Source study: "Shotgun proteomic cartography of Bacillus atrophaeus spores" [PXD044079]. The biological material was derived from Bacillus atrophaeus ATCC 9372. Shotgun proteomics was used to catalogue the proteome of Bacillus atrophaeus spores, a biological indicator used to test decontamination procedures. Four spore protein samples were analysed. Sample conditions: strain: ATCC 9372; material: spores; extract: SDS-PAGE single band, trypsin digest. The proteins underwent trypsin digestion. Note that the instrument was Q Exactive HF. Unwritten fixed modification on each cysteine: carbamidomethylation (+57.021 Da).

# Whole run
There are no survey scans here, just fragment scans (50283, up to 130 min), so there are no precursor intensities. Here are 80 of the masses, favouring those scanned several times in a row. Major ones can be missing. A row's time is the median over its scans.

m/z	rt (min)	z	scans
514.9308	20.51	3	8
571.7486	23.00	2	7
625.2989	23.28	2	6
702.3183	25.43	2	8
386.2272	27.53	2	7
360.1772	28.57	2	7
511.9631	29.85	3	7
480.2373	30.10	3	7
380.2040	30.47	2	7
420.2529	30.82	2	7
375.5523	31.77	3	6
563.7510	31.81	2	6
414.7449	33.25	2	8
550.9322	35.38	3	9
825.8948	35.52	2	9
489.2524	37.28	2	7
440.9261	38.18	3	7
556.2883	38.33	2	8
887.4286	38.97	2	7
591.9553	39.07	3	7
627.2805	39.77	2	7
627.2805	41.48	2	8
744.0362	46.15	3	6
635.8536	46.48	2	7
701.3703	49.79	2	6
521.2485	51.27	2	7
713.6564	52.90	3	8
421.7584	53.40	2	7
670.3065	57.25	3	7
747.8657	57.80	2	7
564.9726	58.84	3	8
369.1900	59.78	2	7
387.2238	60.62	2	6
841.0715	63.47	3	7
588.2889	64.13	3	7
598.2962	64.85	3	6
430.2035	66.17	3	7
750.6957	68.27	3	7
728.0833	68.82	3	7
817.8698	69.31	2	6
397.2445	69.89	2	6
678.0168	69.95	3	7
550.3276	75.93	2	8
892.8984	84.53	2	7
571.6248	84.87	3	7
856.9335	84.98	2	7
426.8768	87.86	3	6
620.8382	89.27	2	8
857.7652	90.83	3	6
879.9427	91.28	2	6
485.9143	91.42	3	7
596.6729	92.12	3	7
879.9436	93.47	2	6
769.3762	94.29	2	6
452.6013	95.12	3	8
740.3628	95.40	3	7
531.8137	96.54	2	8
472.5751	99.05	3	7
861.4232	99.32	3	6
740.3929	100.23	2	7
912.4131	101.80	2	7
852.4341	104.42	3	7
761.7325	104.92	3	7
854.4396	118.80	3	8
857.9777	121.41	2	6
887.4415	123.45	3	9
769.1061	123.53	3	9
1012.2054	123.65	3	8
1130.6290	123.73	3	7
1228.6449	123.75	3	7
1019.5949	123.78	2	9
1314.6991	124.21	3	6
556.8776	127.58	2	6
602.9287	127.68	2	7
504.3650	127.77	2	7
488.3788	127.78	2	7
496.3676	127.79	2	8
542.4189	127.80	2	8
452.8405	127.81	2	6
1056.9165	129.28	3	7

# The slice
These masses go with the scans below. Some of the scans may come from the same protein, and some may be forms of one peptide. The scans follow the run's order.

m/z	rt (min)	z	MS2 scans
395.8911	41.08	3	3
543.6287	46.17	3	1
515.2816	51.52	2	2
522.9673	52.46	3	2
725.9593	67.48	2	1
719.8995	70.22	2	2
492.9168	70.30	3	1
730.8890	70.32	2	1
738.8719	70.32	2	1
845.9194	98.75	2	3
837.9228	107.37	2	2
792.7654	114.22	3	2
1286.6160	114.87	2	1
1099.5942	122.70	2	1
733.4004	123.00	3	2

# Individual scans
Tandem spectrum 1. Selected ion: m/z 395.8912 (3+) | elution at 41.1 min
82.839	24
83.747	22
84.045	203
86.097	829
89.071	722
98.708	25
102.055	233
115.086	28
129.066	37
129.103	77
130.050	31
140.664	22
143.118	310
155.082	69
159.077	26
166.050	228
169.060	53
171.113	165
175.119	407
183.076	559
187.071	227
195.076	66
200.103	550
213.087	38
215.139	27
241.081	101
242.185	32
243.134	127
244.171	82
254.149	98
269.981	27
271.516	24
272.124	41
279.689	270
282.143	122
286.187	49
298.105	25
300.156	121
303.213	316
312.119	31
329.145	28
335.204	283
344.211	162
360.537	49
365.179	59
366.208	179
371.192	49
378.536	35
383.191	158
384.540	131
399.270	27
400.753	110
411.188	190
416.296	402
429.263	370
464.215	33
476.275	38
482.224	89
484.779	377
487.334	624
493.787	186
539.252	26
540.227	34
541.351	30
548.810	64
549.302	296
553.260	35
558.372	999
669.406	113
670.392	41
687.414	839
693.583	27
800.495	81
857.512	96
Proposed sequence: AQEGLEAAIKR (confidence 0.99)
Source protein: Methylisocitrate lyase (BATR1942_10365, A0ABM5LYM6)
Fragment matches:
* 175.119 = y1
* 303.213 = y2
* 416.296 = y3
* 487.334 = y4
* 244.171 = y4^2
* 558.372 = y5
* 279.689 = y5^2
* 687.414 = y6
* 344.211 = y6^2
* 800.495 = y7
* 400.753 = y7^2
* 857.512 = y8
* 429.263 = y8^2
* 493.787 = y9^2
* 200.103 = b2
* 329.145 = b3
* 286.187 = y2-NH3
* 399.270 = y3-NH3
* 541.351 = y5-NH3
* 669.406 = y6-H2O
* 670.392 = y6-NH3
* 335.204 = y6-H2O^2
* 484.779 = y9-H2O^2
* 548.810 = y10-H2O^2
* 549.302 = y10-NH3^2
* 183.076 = b2-NH3
* 312.119 = b3-NH3
* 482.224 = b5-NH3
* 143.118 = internal GL-CO
* 159.077 = internal EG-CO
* 169.060 = internal EG-H2O
* 171.113 = internal GL
* 187.071 = internal EG
* 215.139 = internal LE-CO
* 242.185 = internal IK
* 243.134 = internal LE
* 272.124 = internal EAA
* 282.143 = internal EGL-H2O
* 300.156 = internal EGL
* 371.192 = internal GLEA
* 84.045 = imm. E-H2O
* 86.097 = imm. L/I
* 102.055 = imm. E

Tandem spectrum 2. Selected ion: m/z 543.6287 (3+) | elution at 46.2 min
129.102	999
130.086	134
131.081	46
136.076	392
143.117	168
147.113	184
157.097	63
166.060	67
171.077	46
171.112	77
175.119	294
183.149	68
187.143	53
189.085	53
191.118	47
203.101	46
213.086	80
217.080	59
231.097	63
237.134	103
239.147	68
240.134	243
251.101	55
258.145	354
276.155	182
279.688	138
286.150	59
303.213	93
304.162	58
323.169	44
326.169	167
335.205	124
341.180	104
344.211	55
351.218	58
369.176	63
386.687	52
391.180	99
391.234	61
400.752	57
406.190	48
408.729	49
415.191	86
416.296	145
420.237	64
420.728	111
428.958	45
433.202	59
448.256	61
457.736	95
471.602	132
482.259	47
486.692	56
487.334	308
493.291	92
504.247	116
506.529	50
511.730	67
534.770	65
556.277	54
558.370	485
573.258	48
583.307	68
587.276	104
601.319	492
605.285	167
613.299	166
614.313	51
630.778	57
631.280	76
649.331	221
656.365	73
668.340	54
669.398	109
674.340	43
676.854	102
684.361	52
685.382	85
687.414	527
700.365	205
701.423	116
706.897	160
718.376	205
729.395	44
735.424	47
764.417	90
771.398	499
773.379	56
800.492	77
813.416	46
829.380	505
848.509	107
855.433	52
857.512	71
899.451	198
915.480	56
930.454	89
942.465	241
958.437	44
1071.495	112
Against scan 1, this peptide measures about 443.21 Da heavier. Shared peaks include that scan's y4, y5, y5^2, y6, y6^2, y7, y7^2 and y8.
Proposed sequence: TDARAQEGLEAAIKR (confidence 0.99)
Source protein: Methylisocitrate lyase (BATR1942_10365, A0ABM5LYM6)
Fragment matches:
* 175.119 = y1
* 303.213 = y2
* 416.296 = y3
* 487.334 = y4
* 558.370 = y5
* 279.688 = y5^2
* 687.414 = y6
* 344.211 = y6^2
* 800.492 = y7
* 400.752 = y7^2
* 857.512 = y8
* 706.897 = y13^2
* 471.602 = y13^3
* 764.417 = y14^2
* 217.080 = b2
* 386.687 = b7^2
* 829.380 = b8
* 415.191 = b8^2
* 942.465 = b9
* 1071.495 = b10
* 669.398 = y6-H2O
* 335.205 = y6-H2O^2
* 406.190 = b8-H2O^2
* 189.085 = a2

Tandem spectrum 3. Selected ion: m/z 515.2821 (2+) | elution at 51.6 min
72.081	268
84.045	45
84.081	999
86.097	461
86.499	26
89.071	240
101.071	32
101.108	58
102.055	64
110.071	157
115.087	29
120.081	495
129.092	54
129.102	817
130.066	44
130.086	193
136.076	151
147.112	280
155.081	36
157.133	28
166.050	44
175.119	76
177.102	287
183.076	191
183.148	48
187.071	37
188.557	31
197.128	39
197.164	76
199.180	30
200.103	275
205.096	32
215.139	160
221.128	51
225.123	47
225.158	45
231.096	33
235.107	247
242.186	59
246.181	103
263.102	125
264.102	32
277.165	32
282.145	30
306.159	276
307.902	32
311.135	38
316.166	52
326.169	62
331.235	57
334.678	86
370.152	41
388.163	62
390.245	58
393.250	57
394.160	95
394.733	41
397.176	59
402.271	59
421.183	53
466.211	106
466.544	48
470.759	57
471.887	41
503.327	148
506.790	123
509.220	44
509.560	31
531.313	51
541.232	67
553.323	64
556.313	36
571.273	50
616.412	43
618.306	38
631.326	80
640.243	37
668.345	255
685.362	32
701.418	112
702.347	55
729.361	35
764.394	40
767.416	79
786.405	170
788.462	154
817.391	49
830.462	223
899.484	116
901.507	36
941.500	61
Against scan 1, the neutral mass is about 156.10 Da lighter. Recurring here: that scan's b2. Moved by the same mass: that scan's y2 to 147.112 (y1 here), y4 to 331.235 (y3 here), y5 to 402.271 (y4 here), y6 to 531.313 (y5 here), y8 to 701.418 (y7 here).
Proposed sequence: AQEGLEAAIK (confidence 0.99)
Source protein: Methylisocitrate lyase (BATR1942_10365, A0ABM5LYM6)
Fragment matches:
* 147.112 = y1
* 331.235 = y3
* 402.271 = y4
* 531.313 = y5
* 701.418 = y7
* 830.462 = y8
* 200.103 = b2
* 129.102 = y1-H2O
* 130.086 = y1-NH3
* 941.500 = y9-NH3
* 470.759 = y9-H2O^2
* 183.076 = b2-NH3
* 311.135 = b3-H2O
* 84.045 = imm. E-H2O
* 84.081 = imm. K-NH3
* 86.097 = imm. L/I
* 101.071 = imm. Q
* 101.108 = imm. K
* 102.055 = imm. E
Probably mixed in: KLTEYFVK [z=2] - b2 242.186, y2 246.181, y3 393.250, y4 556.313, y6 786.405, y7 899.484

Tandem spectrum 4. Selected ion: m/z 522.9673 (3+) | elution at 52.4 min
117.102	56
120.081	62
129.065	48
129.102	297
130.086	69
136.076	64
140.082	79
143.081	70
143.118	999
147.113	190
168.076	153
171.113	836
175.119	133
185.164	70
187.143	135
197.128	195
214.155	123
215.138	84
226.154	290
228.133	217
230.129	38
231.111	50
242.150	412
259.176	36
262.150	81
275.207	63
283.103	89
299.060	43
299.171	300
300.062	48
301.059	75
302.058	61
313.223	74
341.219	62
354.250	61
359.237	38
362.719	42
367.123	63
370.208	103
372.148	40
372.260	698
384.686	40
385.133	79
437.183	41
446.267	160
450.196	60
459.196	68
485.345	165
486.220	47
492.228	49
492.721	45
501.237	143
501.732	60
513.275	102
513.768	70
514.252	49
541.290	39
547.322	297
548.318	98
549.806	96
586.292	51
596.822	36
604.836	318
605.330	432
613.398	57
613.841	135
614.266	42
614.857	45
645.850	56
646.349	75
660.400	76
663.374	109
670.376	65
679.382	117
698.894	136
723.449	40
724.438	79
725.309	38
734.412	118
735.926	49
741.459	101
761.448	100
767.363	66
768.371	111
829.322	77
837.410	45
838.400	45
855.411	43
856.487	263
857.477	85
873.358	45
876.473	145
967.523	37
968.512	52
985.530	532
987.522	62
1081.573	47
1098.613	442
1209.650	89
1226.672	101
Proposed sequence: VAAVQIEDQQLPKK (confidence 0.99)
Source protein: Methylisocitrate lyase (BATR1942_10365, A0ABM5LYM6)
Fragment matches:
* 147.113 = y1
* 275.207 = y2
* 372.260 = y3
* 485.345 = y4
* 613.398 = y5
* 741.459 = y6
* 856.487 = y7
* 985.530 = y8
* 1098.613 = y9
* 549.806 = y9^2
* 1226.672 = y10
* 613.841 = y10^2
* 663.374 = y11^2
* 698.894 = y12^2
* 734.412 = y13^2
* 171.113 = b2
* 242.150 = b3
* 341.219 = b4
* 129.102 = y1-H2O
* 130.086 = y1-NH3
* 354.250 = y3-H2O
* 724.438 = y6-NH3
* 362.719 = y6-NH3^2
* 967.523 = y8-H2O
* 968.512 = y8-NH3
* 1209.650 = y10-NH3
* 604.836 = y10-H2O^2
* 605.330 = y10-NH3^2
* 143.118 = a2
* 214.155 = a3
* 313.223 = a4
* 143.081 = internal AA
* 226.154 = internal PK
* 228.133 = internal VQ
* 299.171 = internal AVQ
* 370.208 = internal QQL
* 372.148 = internal DQQ
* 486.220 = internal QIED

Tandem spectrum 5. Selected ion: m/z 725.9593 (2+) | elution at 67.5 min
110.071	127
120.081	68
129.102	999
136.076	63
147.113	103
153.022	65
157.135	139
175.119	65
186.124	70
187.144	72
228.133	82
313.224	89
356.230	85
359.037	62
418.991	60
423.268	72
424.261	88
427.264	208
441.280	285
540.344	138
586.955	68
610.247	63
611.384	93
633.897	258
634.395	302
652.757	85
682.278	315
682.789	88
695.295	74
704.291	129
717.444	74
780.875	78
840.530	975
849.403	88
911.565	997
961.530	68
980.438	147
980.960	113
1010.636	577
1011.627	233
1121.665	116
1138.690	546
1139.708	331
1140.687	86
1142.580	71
Proposed sequence: AIKQVAPSLVVVAR (confidence 0.90)
Source protein: Methylisocitrate lyase (BATR1942_10365, A0ABM5LYM6)
Fragment matches:
* 175.119 = y1
* 840.530 = y8
* 911.565 = y9
* 1010.636 = y10
* 1138.690 = y11
* 633.897 = y12^2
* 313.224 = b3
* 441.280 = b4
* 540.344 = b5
* 611.384 = b6
* 427.264 = y4-NH3
* 1121.665 = y11-NH3
* 423.268 = b4-H2O
* 424.261 = b4-NH3
* 157.135 = a2
* 717.444 = precursor-NH3^2
* 228.133 = internal QV
* 356.230 = internal KQV
* 634.395 = y12^2 13C

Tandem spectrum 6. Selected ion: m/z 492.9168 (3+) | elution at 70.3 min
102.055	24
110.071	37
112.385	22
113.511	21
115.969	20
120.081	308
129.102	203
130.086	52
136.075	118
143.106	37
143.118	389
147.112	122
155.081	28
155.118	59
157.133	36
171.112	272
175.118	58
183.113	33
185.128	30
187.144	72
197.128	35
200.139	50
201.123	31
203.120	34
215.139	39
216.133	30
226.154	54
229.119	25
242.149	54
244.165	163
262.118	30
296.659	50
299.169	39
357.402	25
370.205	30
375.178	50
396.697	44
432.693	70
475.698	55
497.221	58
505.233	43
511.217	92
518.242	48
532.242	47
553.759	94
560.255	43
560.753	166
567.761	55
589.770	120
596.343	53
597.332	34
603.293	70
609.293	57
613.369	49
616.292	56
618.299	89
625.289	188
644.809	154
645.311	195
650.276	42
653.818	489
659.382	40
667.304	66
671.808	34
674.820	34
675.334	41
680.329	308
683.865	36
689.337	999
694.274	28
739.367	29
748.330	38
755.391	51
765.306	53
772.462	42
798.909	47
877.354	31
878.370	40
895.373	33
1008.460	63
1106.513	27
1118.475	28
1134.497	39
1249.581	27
Against scan 4, the neutral mass is about 90.15 Da lighter. Shared peaks include that scan's b2, b3 and y1. Moved by the same mass, divided by the ion's charge: that scan's y8 to 895.373 (y7 here), y9 to 1008.460 (y8 here), y11^2 to 618.299 (y10^2 here), y12^2 to 653.818 (y11^2 here), y13^2 to 689.337 (y12^2 here).
Proposed sequence: VAAVQIEDQQLPK and a calcium ion in place of two protons (+37.947 Da), position not fixed by the fragments (confidence 0.90)
Source protein: Methylisocitrate lyase (BATR1942_10365, A0ABM5LYM6)
Fragment matches:
* 147.112 = y1
* 244.165 = y2
* 613.369 = y5
* 895.373 = y7
* 1008.460 = y8
* 618.299 = y10^2
* 653.818 = y11^2
* 689.337 = y12^2
* 171.112 = b2
* 242.149 = b3
* 129.102 = y1-H2O
* 130.086 = y1-NH3
* 226.154 = y2-H2O
* 596.343 = y5-NH3
* 560.255 = y9-NH3^2
* 609.293 = y10-H2O^2
* 644.809 = y11-H2O^2
* 645.311 = y11-NH3^2
* 680.329 = y12-H2O^2
* 143.118 = a2
* 299.169 = internal AVQ
* 370.205 = internal QQL

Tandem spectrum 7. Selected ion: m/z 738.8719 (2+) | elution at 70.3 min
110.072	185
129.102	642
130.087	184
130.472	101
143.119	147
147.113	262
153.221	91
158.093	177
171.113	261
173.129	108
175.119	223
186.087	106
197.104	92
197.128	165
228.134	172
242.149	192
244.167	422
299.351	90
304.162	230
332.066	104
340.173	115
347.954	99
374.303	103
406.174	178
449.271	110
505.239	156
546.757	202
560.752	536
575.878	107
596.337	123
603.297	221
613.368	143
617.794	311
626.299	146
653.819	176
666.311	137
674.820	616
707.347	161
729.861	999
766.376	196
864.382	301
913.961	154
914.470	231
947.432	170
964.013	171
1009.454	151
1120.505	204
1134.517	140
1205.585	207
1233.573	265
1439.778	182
The same neutral mass as scan 6, in a different charge state and at about the same time. Recurring here: scan 6's b2, b3, y1, y2, y5 and y11^2.
Proposed sequence: VAAVQIEDQQLPK, carrying a calcium ion in place of two protons (+37.947 Da) at an undetermined site (confidence 0.90)
Source protein: Methylisocitrate lyase (BATR1942_10365, A0ABM5LYM6)
Fragment matches:
* 147.113 = y1
* 244.167 = y2
* 613.368 = y5
* 653.819 = y11^2
* 171.113 = b2
* 242.149 = b3
* 864.382 = b8
* 1120.505 = b10
* 1233.573 = b11
* 129.102 = y1-H2O
* 130.087 = y1-NH3
* 596.337 = y5-NH3
* 143.119 = a2
* 1205.585 = a11
* 729.861 = precursor-H2O^2

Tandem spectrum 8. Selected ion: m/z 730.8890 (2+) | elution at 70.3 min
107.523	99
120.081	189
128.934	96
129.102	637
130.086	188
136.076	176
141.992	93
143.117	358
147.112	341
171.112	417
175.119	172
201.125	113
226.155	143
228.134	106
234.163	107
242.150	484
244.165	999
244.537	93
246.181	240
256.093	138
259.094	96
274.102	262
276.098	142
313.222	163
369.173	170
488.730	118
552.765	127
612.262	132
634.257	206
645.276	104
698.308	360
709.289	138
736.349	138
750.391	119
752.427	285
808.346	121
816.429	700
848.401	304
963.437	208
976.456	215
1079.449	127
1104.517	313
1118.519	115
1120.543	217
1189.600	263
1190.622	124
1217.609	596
Compared with scan 6, this peptide measures about 15.97 Da lighter. The peaks in common include that scan's b2, b3, y1 and y2.
Proposed sequence: VAAVQIEDQQLPK plus a sodium ion in place of a proton (+21.982 Da), site not determined (confidence 0.90)
Source protein: Methylisocitrate lyase (BATR1942_10365, A0ABM5LYM6)
Fragment matches:
* 147.112 = y1
* 244.165 = y2
* 1120.543 = y9
* 171.112 = b2
* 242.150 = b3
* 848.401 = b8
* 976.456 = b9
* 1104.517 = b10
* 1217.609 = b11
* 129.102 = y1-H2O
* 130.086 = y1-NH3
* 226.155 = y2-H2O
* 143.117 = a2
* 228.134 = internal VQ

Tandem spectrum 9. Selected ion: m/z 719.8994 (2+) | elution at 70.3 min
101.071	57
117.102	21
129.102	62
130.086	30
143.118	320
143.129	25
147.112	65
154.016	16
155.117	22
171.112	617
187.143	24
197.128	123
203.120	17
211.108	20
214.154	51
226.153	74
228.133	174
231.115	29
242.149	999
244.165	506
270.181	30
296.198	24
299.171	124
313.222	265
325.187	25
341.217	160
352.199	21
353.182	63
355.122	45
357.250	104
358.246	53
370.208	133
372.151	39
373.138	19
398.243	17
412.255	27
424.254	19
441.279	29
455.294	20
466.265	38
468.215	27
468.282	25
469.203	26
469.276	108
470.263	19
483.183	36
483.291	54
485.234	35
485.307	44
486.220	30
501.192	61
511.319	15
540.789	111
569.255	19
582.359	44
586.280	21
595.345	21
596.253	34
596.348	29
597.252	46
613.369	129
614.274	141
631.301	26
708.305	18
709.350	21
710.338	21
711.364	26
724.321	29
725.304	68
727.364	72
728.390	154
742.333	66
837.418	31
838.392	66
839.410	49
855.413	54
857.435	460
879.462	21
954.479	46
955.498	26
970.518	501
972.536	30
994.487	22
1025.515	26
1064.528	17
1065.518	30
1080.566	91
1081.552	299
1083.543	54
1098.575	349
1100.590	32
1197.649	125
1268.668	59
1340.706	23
Compared with scan 8, this peptide measures about 21.98 Da lighter. The peaks in common include that scan's b2, b3, y1 and y2. Moved by the same mass: scan 8's b9 to 954.479, y9 to 1098.575.
Proposed sequence: VAAVQIEDQQLPK (confidence 0.99)
Source protein: Methylisocitrate lyase (BATR1942_10365, A0ABM5LYM6)
Fragment matches:
* 147.112 = y1
* 244.165 = y2
* 357.250 = y3
* 485.307 = y4
* 613.369 = y5
* 728.390 = y6
* 857.435 = y7
* 970.518 = y8
* 1098.575 = y9
* 1197.649 = y10
* 171.112 = b2
* 242.149 = b3
* 341.217 = b4
* 469.276 = b5
* 582.359 = b6
* 954.479 = b9
* 129.102 = y1-H2O
* 130.086 = y1-NH3
* 226.153 = y2-H2O
* 468.282 = y4-NH3
* 711.364 = y6-NH3
* 1080.566 = y9-H2O
* 1081.552 = y9-NH3
* 540.789 = y9-H2O^2
* 1064.528 = b10-H2O
* 1065.518 = b10-NH3
* 143.118 = a2
* 214.154 = a3
* 313.222 = a4
* 441.279 = a5
* 228.133 = internal VQ
* 299.171 = internal AVQ
* 370.208 = internal QQL
* 372.151 = internal DQQ
* 412.255 = internal AVQI
* 470.263 = internal VQIE
* 485.234 = internal DQQL
* 486.220 = internal QIED
* 501.192 = internal EDQQ
* 101.071 = imm. Q

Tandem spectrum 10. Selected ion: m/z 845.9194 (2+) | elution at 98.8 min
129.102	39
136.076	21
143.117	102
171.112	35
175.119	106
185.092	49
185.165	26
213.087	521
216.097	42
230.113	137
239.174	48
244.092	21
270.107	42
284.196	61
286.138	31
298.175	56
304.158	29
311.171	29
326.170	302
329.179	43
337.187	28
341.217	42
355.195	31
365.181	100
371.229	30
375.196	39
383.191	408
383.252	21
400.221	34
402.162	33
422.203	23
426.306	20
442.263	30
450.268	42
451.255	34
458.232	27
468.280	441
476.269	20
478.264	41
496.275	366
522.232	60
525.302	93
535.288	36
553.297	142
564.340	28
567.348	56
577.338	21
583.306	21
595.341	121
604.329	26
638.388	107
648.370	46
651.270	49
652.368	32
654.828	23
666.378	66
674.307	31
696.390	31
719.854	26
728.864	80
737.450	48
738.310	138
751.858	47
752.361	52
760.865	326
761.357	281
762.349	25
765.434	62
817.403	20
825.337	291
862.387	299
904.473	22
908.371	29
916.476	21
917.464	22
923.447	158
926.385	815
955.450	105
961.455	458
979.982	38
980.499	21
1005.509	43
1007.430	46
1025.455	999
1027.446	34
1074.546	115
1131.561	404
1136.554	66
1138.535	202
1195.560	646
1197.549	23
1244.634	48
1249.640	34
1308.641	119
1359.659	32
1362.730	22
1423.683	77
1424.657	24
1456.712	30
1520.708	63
Proposed sequence: GLPDLGIVTSSEM(+15.99)AER (confidence 0.99)
Source protein: Methylisocitrate lyase (BATR1942_10365, A0ABM5LYM6)
Fragment matches:
* 175.119 = y1
* 304.158 = y2
* 375.196 = y3
* 522.232 = y4
* 651.270 = y5
* 738.310 = y6
* 825.337 = y7
* 926.385 = y8
* 1025.455 = y9
* 1138.535 = y10
* 1195.560 = y11
* 1308.641 = y12
* 654.828 = y12^2
* 1423.683 = y13
* 1520.708 = y14
* 760.865 = y14^2
* 817.403 = y15^2
* 171.112 = b2
* 383.191 = b4
* 496.275 = b5
* 553.297 = b6
* 666.378 = b7
* 458.232 = y4-CH4SO
* 674.307 = y6-CH4SO
* 862.387 = y8-CH4SO
* 908.371 = y8-H2O
* 961.455 = y9-CH4SO
* 1074.546 = y10-CH4SO
* 1131.561 = y11-CH4SO
* 728.864 = y14-CH4SO^2
* 751.858 = y14-H2O^2
* 365.181 = b4-H2O
* 478.264 = b5-H2O
* 535.288 = b6-H2O
* 648.370 = b7-H2O
* 143.117 = a2
* 355.195 = a4
* 468.280 = a5
* 525.302 = a6
* 638.388 = a7
* 185.092 = internal PD-CO
* 213.087 = internal PD
* 284.196 = internal LGI
* 286.138 = internal DLG
* 326.170 = internal LPD
* 371.229 = internal GIVT
* 595.341 = internal PDLGIV
* 752.361 = y14-H2O^2 13C
Probably mixed in: NTILIMTSNVGASELK [z=2] - b2 216.097, b3 329.179, b4 442.263, y4 476.269, y6 604.329, y9 904.473, y11 1136.554, y12 1249.640, y13 1362.730

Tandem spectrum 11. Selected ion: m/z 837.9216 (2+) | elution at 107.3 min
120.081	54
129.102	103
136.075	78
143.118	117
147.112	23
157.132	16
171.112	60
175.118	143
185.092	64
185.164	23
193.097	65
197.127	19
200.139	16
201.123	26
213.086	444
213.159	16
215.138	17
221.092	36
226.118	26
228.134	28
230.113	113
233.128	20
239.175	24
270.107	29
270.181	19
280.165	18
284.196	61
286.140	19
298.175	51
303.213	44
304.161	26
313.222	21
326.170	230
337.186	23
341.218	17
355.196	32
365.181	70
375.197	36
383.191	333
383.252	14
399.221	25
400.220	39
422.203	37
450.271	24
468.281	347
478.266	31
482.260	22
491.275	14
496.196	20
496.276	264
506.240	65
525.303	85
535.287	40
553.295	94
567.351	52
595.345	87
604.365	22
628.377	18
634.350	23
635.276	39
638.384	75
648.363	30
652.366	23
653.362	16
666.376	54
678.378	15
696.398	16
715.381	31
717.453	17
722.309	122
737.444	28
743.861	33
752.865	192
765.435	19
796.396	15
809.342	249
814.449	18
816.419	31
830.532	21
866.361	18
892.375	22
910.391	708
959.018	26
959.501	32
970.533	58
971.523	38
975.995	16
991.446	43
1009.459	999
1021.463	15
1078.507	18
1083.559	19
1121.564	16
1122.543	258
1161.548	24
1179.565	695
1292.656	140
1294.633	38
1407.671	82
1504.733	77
Compared with scan 10, the neutral mass is about 16.00 Da lighter. The peaks in common include scan 10's b2, b4, b5, b6, b7, y1, y2 and y3. Moved by the same mass: that scan's y4 to 506.240, y5 to 635.276, y6 to 722.309, y7 to 809.342, y8 to 910.391.
Proposed sequence: GLPDLGIVTSSEMAER (confidence 0.99)
Source protein: Methylisocitrate lyase (BATR1942_10365, A0ABM5LYM6)
Fragment matches:
* 175.118 = y1
* 304.161 = y2
* 375.197 = y3
* 506.240 = y4
* 635.276 = y5
* 722.309 = y6
* 809.342 = y7
* 910.391 = y8
* 1009.459 = y9
* 1122.543 = y10
* 1179.565 = y11
* 1292.656 = y12
* 1407.671 = y13
* 1504.733 = y14
* 752.865 = y14^2
* 171.112 = b2
* 383.191 = b4
* 496.276 = b5
* 553.295 = b6
* 666.376 = b7
* 892.375 = y8-H2O
* 991.446 = y9-H2O
* 1161.548 = y11-H2O
* 743.861 = y14-H2O^2
* 365.181 = b4-H2O
* 478.266 = b5-H2O
* 535.287 = b6-H2O
* 648.363 = b7-H2O
* 143.118 = a2
* 355.196 = a4
* 468.281 = a5
* 525.303 = a6
* 638.384 = a7
* 185.092 = internal PD-CO
* 185.164 = internal IV-CO
* 201.123 = internal VT
* 213.086 = internal PD
* 213.159 = internal IV
* 270.181 = internal GIV
* 284.196 = internal LGI
* 286.140 = internal DLG
* 326.170 = internal LPD
* 399.221 = internal DLGI
* 595.345 = internal PDLGIV

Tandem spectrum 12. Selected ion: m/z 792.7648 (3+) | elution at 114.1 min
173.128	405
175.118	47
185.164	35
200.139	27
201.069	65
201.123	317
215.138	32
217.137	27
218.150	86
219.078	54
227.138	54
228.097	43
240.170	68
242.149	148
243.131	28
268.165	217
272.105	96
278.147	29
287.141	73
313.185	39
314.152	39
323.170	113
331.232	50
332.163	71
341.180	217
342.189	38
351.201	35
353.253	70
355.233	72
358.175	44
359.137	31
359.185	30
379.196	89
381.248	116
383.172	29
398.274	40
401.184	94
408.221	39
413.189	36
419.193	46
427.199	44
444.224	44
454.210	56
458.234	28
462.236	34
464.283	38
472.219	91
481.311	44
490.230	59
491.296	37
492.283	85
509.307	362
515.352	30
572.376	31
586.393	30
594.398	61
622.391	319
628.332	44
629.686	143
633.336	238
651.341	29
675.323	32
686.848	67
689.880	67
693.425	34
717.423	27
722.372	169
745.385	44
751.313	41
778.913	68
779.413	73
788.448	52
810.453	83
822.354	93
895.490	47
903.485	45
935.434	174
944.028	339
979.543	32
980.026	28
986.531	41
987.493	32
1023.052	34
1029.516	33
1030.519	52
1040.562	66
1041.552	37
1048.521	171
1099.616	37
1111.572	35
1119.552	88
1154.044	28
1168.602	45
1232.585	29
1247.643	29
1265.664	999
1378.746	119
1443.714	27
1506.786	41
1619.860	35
Proposed sequence: SLMSAPGILQIPGAHDAMAALIAK (confidence 0.99)
Source protein: Methylisocitrate lyase (BATR1942_10365, A0ABM5LYM6)
Fragment matches:
* 218.150 = y2
* 331.232 = y3
* 515.352 = y5
* 586.393 = y6
* 717.423 = y7
* 903.485 = y9
* 1040.562 = y10
* 1111.572 = y11
* 1168.602 = y12
* 1265.664 = y13
* 633.336 = y13^2
* 1378.746 = y14
* 689.880 = y14^2
* 1506.786 = y15
* 1619.860 = y16
* 810.453 = y16^2
* 895.490 = y18^2
* 944.028 = y19^2
* 979.543 = y20^2
* 1023.052 = y21^2
* 201.123 = b2
* 332.163 = b3
* 419.193 = b4
* 490.230 = b5
* 200.139 = y2-H2O
* 1247.643 = y13-H2O
* 745.385 = y15-NH3^2
* 314.152 = b3-H2O
* 401.184 = b4-H2O
* 472.219 = b5-H2O
* 173.128 = a2
* 462.236 = a5
* 201.069 = internal MS-H2O
* 219.078 = internal MS
* 242.149 = internal LQ
* 268.165 = internal PGI
* 355.233 = internal ILQ
* 381.248 = internal PGIL
* 509.307 = internal PGILQ
* 622.391 = internal PGILQI

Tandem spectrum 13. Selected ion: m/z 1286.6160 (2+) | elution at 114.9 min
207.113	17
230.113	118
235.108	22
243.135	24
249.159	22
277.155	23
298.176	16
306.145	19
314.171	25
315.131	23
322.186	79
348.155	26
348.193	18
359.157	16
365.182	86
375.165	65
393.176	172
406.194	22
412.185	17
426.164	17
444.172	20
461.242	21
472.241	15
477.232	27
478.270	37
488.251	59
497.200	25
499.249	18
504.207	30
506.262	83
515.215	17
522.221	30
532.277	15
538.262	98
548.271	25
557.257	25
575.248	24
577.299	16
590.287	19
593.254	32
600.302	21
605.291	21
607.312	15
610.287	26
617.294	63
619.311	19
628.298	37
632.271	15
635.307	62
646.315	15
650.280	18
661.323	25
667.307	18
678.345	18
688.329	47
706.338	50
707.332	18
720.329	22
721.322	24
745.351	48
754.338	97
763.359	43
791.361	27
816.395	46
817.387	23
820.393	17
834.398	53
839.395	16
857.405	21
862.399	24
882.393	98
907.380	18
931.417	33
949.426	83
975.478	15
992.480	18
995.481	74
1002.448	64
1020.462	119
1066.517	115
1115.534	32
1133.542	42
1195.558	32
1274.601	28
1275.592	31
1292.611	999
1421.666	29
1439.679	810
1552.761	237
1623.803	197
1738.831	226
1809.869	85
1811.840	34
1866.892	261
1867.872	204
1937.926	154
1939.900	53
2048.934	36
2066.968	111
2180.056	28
Proposed sequence: SAAYIEAGADAIFPEALQSESEFR (confidence 0.99)
Source protein: Methylisocitrate lyase (BATR1942_10365, A0ABM5LYM6)
Fragment matches:
* 322.186 = y2
* 538.262 = y4
* 667.307 = y5
* 754.338 = y6
* 882.393 = y7
* 995.481 = y8
* 1066.517 = y9
* 1195.558 = y10
* 1292.611 = y11
* 1439.679 = y12
* 1552.761 = y13
* 1623.803 = y14
* 1738.831 = y15
* 1809.869 = y16
* 1866.892 = y17
* 1937.926 = y18
* 2066.968 = y19
* 2180.056 = y20
* 230.113 = b3
* 393.176 = b4
* 506.262 = b5
* 635.307 = b6
* 706.338 = b7
* 763.359 = b8
* 834.398 = b9
* 949.426 = b10
* 1020.462 = b11
* 1133.542 = b12
* 650.280 = y5-NH3
* 1274.601 = y11-H2O
* 1275.592 = y11-NH3
* 1421.666 = y12-H2O
* 2048.934 = y19-H2O
* 375.165 = b4-H2O
* 488.251 = b5-H2O
* 617.294 = b6-H2O
* 688.329 = b7-H2O
* 745.351 = b8-H2O
* 816.395 = b9-H2O
* 931.417 = b10-H2O
* 1002.448 = b11-H2O
* 1115.534 = b12-H2O
* 365.182 = a4
* 607.312 = a6
* 678.345 = a7
* 207.113 = internal AY-CO
* 235.108 = internal AY
* 243.135 = internal IE
* 249.159 = internal YI-CO
* 277.155 = internal YI
* 306.145 = internal AAY
* 314.171 = internal IEA
* 315.131 = internal AGAD
* 348.193 = internal AYI
* 406.194 = internal YIE
* 477.232 = internal AYIE

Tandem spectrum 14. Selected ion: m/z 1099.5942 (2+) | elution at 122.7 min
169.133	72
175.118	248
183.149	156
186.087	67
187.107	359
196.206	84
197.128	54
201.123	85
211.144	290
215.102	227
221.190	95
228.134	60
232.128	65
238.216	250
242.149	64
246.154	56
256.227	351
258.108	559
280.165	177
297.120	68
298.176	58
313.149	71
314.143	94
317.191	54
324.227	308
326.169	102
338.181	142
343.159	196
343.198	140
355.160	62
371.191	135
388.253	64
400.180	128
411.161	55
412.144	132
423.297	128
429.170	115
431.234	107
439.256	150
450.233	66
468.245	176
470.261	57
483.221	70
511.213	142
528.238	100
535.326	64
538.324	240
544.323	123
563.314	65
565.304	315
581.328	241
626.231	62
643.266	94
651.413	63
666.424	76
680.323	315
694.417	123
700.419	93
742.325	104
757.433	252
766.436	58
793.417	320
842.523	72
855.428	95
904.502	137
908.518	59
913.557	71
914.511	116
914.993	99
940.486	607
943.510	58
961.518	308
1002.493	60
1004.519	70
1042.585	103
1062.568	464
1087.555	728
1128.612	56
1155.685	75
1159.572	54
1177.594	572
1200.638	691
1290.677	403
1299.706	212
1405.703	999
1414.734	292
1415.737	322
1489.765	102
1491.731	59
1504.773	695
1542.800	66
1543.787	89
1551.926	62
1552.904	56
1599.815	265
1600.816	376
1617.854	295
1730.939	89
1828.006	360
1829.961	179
Proposed sequence: AADLPLLVDIDTGFGGVLNAAR (confidence 0.99)
Source protein: Methylisocitrate lyase (BATR1942_10365, A0ABM5LYM6)
Fragment matches:
* 175.118 = y1
* 246.154 = y2
* 317.191 = y3
* 431.234 = y4
* 544.323 = y5
* 757.433 = y8
* 904.502 = y9
* 961.518 = y10
* 1062.568 = y11
* 1177.594 = y12
* 1290.677 = y13
* 1405.703 = y14
* 1504.773 = y15
* 1617.854 = y16
* 1730.939 = y17
* 1828.006 = y18
* 914.511 = y18^2
* 258.108 = b3
* 371.191 = b4
* 468.245 = b5
* 581.328 = b6
* 694.417 = b7
* 1159.572 = y12-H2O
* 1600.816 = y16-NH3
* 450.233 = b5-H2O
* 563.314 = b6-H2O
* 343.198 = a4
* 324.227 = internal LPL
* 326.169 = internal DLP
* 423.297 = internal PLLV
* 439.256 = internal DLPL
* 538.324 = internal PLLVD

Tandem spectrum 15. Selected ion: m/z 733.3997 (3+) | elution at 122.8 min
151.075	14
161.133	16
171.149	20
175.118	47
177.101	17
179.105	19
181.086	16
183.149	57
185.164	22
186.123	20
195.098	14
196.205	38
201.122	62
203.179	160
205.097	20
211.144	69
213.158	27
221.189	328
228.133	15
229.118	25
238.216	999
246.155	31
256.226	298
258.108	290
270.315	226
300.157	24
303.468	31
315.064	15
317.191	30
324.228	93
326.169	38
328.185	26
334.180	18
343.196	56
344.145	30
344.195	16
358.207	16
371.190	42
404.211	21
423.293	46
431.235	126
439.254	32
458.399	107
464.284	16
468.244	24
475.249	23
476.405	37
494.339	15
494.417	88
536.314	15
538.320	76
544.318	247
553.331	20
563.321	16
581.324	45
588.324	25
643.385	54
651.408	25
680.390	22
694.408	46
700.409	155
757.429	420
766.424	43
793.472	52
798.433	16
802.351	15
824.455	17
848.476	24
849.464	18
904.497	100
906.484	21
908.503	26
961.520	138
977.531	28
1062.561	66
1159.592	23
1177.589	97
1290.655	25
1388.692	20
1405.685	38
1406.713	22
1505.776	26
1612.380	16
The same neutral mass as scan 14, in a different charge state and at about the same time. Shared peaks include scan 14's y5, y8, y9, y10, y11, y12, y13 and y14.
Proposed sequence: AADLPLLVDIDTGFGGVLNAAR (confidence 0.99)
Source protein: Methylisocitrate lyase (BATR1942_10365, A0ABM5LYM6)
Fragment matches:
* 175.118 = y1
* 246.155 = y2
* 317.191 = y3
* 431.235 = y4
* 544.318 = y5
* 643.385 = y6
* 700.409 = y7
* 757.429 = y8
* 904.497 = y9
* 961.520 = y10
* 1062.561 = y11
* 1177.589 = y12
* 1290.655 = y13
* 1405.685 = y14
* 258.108 = b3
* 371.190 = b4
* 468.244 = b5
* 581.324 = b6
* 694.408 = b7
* 793.472 = b8
* 908.503 = b9
* 1159.592 = y12-H2O
* 1388.692 = y14-NH3
* 563.321 = b6-H2O
* 343.196 = a4
* 553.331 = a6
* 300.157 = internal ADL
* 324.228 = internal LPL
* 326.169 = internal DLP
* 328.185 = internal LVD
* 344.145 = internal DID
* 423.293 = internal PLLV
* 439.254 = internal DLPL
* 538.320 = internal PLLVD
* 651.408 = internal PLLVDI

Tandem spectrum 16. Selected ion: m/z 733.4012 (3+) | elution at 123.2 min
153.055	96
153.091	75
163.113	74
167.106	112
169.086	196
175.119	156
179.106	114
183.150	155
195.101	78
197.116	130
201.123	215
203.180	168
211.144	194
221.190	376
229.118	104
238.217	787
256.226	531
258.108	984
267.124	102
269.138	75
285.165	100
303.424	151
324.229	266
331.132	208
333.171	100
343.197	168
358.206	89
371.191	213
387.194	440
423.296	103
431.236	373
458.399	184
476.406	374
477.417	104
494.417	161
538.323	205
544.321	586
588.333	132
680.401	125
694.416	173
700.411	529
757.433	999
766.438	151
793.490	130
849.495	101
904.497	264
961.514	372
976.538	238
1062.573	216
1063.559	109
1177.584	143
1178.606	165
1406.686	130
Same precursor as scan 15 and at about the same time. Shared peaks include scan 15's y4, y5, y7, y8, y9, y10, y11 and y12.
Proposed sequence: AADLPLLVDIDTGFGGVLNAAR (confidence 0.99)
Source protein: Methylisocitrate lyase (BATR1942_10365, A0ABM5LYM6)
Fragment matches:
* 175.119 = y1
* 431.236 = y4
* 544.321 = y5
* 700.411 = y7
* 757.433 = y8
* 904.497 = y9
* 961.514 = y10
* 1062.573 = y11
* 1177.584 = y12
* 258.108 = b3
* 371.191 = b4
* 694.416 = b7
* 793.490 = b8
* 343.197 = a4
* 183.150 = internal LP-CO
* 201.123 = internal DL-CO
* 211.144 = internal LP
* 229.118 = internal DL
* 324.229 = internal LPL
* 423.296 = internal PLLV
* 538.323 = internal PLLVD

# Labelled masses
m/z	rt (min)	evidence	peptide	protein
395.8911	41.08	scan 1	AQEGLEAAIKR	Methylisocitrate lyase (A0ABM5LYM6)
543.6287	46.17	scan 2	TDARAQEGLEAAIKR	Methylisocitrate lyase (A0ABM5LYM6)
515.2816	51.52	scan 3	AQEGLEAAIK	Methylisocitrate lyase (A0ABM5LYM6)
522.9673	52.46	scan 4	VAAVQIEDQQLPKK	Methylisocitrate lyase (A0ABM5LYM6)
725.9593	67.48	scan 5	AIKQVAPSLVVVAR	Methylisocitrate lyase (A0ABM5LYM6)
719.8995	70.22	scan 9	VAAVQIEDQQLPK	Methylisocitrate lyase (A0ABM5LYM6)
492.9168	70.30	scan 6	VAAVQIEDQQLPK, carrying a calcium ion in place of two protons (+37.947 Da) at an undetermined site	Methylisocitrate lyase (A0ABM5LYM6)
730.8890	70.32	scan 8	VAAVQIEDQQLPK + a sodium ion in place of a proton (+21.982 Da) (site open)	Methylisocitrate lyase (A0ABM5LYM6)
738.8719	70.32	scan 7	VAAVQIEDQQLPK with a calcium ion in place of two protons (+37.947 Da) (unlocalised)	Methylisocitrate lyase (A0ABM5LYM6)
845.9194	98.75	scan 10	GLPDLGIVTSSEM(+15.99)AER	Methylisocitrate lyase (A0ABM5LYM6)
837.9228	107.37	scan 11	GLPDLGIVTSSEMAER	Methylisocitrate lyase (A0ABM5LYM6)
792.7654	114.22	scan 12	SLMSAPGILQIPGAHDAMAALIAK	Methylisocitrate lyase (A0ABM5LYM6)
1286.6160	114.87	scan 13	SAAYIEAGADAIFPEALQSESEFR	Methylisocitrate lyase (A0ABM5LYM6)
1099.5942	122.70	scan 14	AADLPLLVDIDTGFGGVLNAAR	Methylisocitrate lyase (A0ABM5LYM6)
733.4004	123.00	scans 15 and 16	AADLPLLVDIDTGFGGVLNAAR	Methylisocitrate lyase (A0ABM5LYM6)

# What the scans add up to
- Scans 1, 2, 3, 4, 5, 6, 7, 8, 9, 10, 11, 12, 13, 14, 15 and 16: 10 peptides of Methylisocitrate lyase (BATR1942_10365, A0ABM5LYM6). These scans cover residues 20-43, 62-77, 84-105, 115-128 and 149-201 of its 301 residues.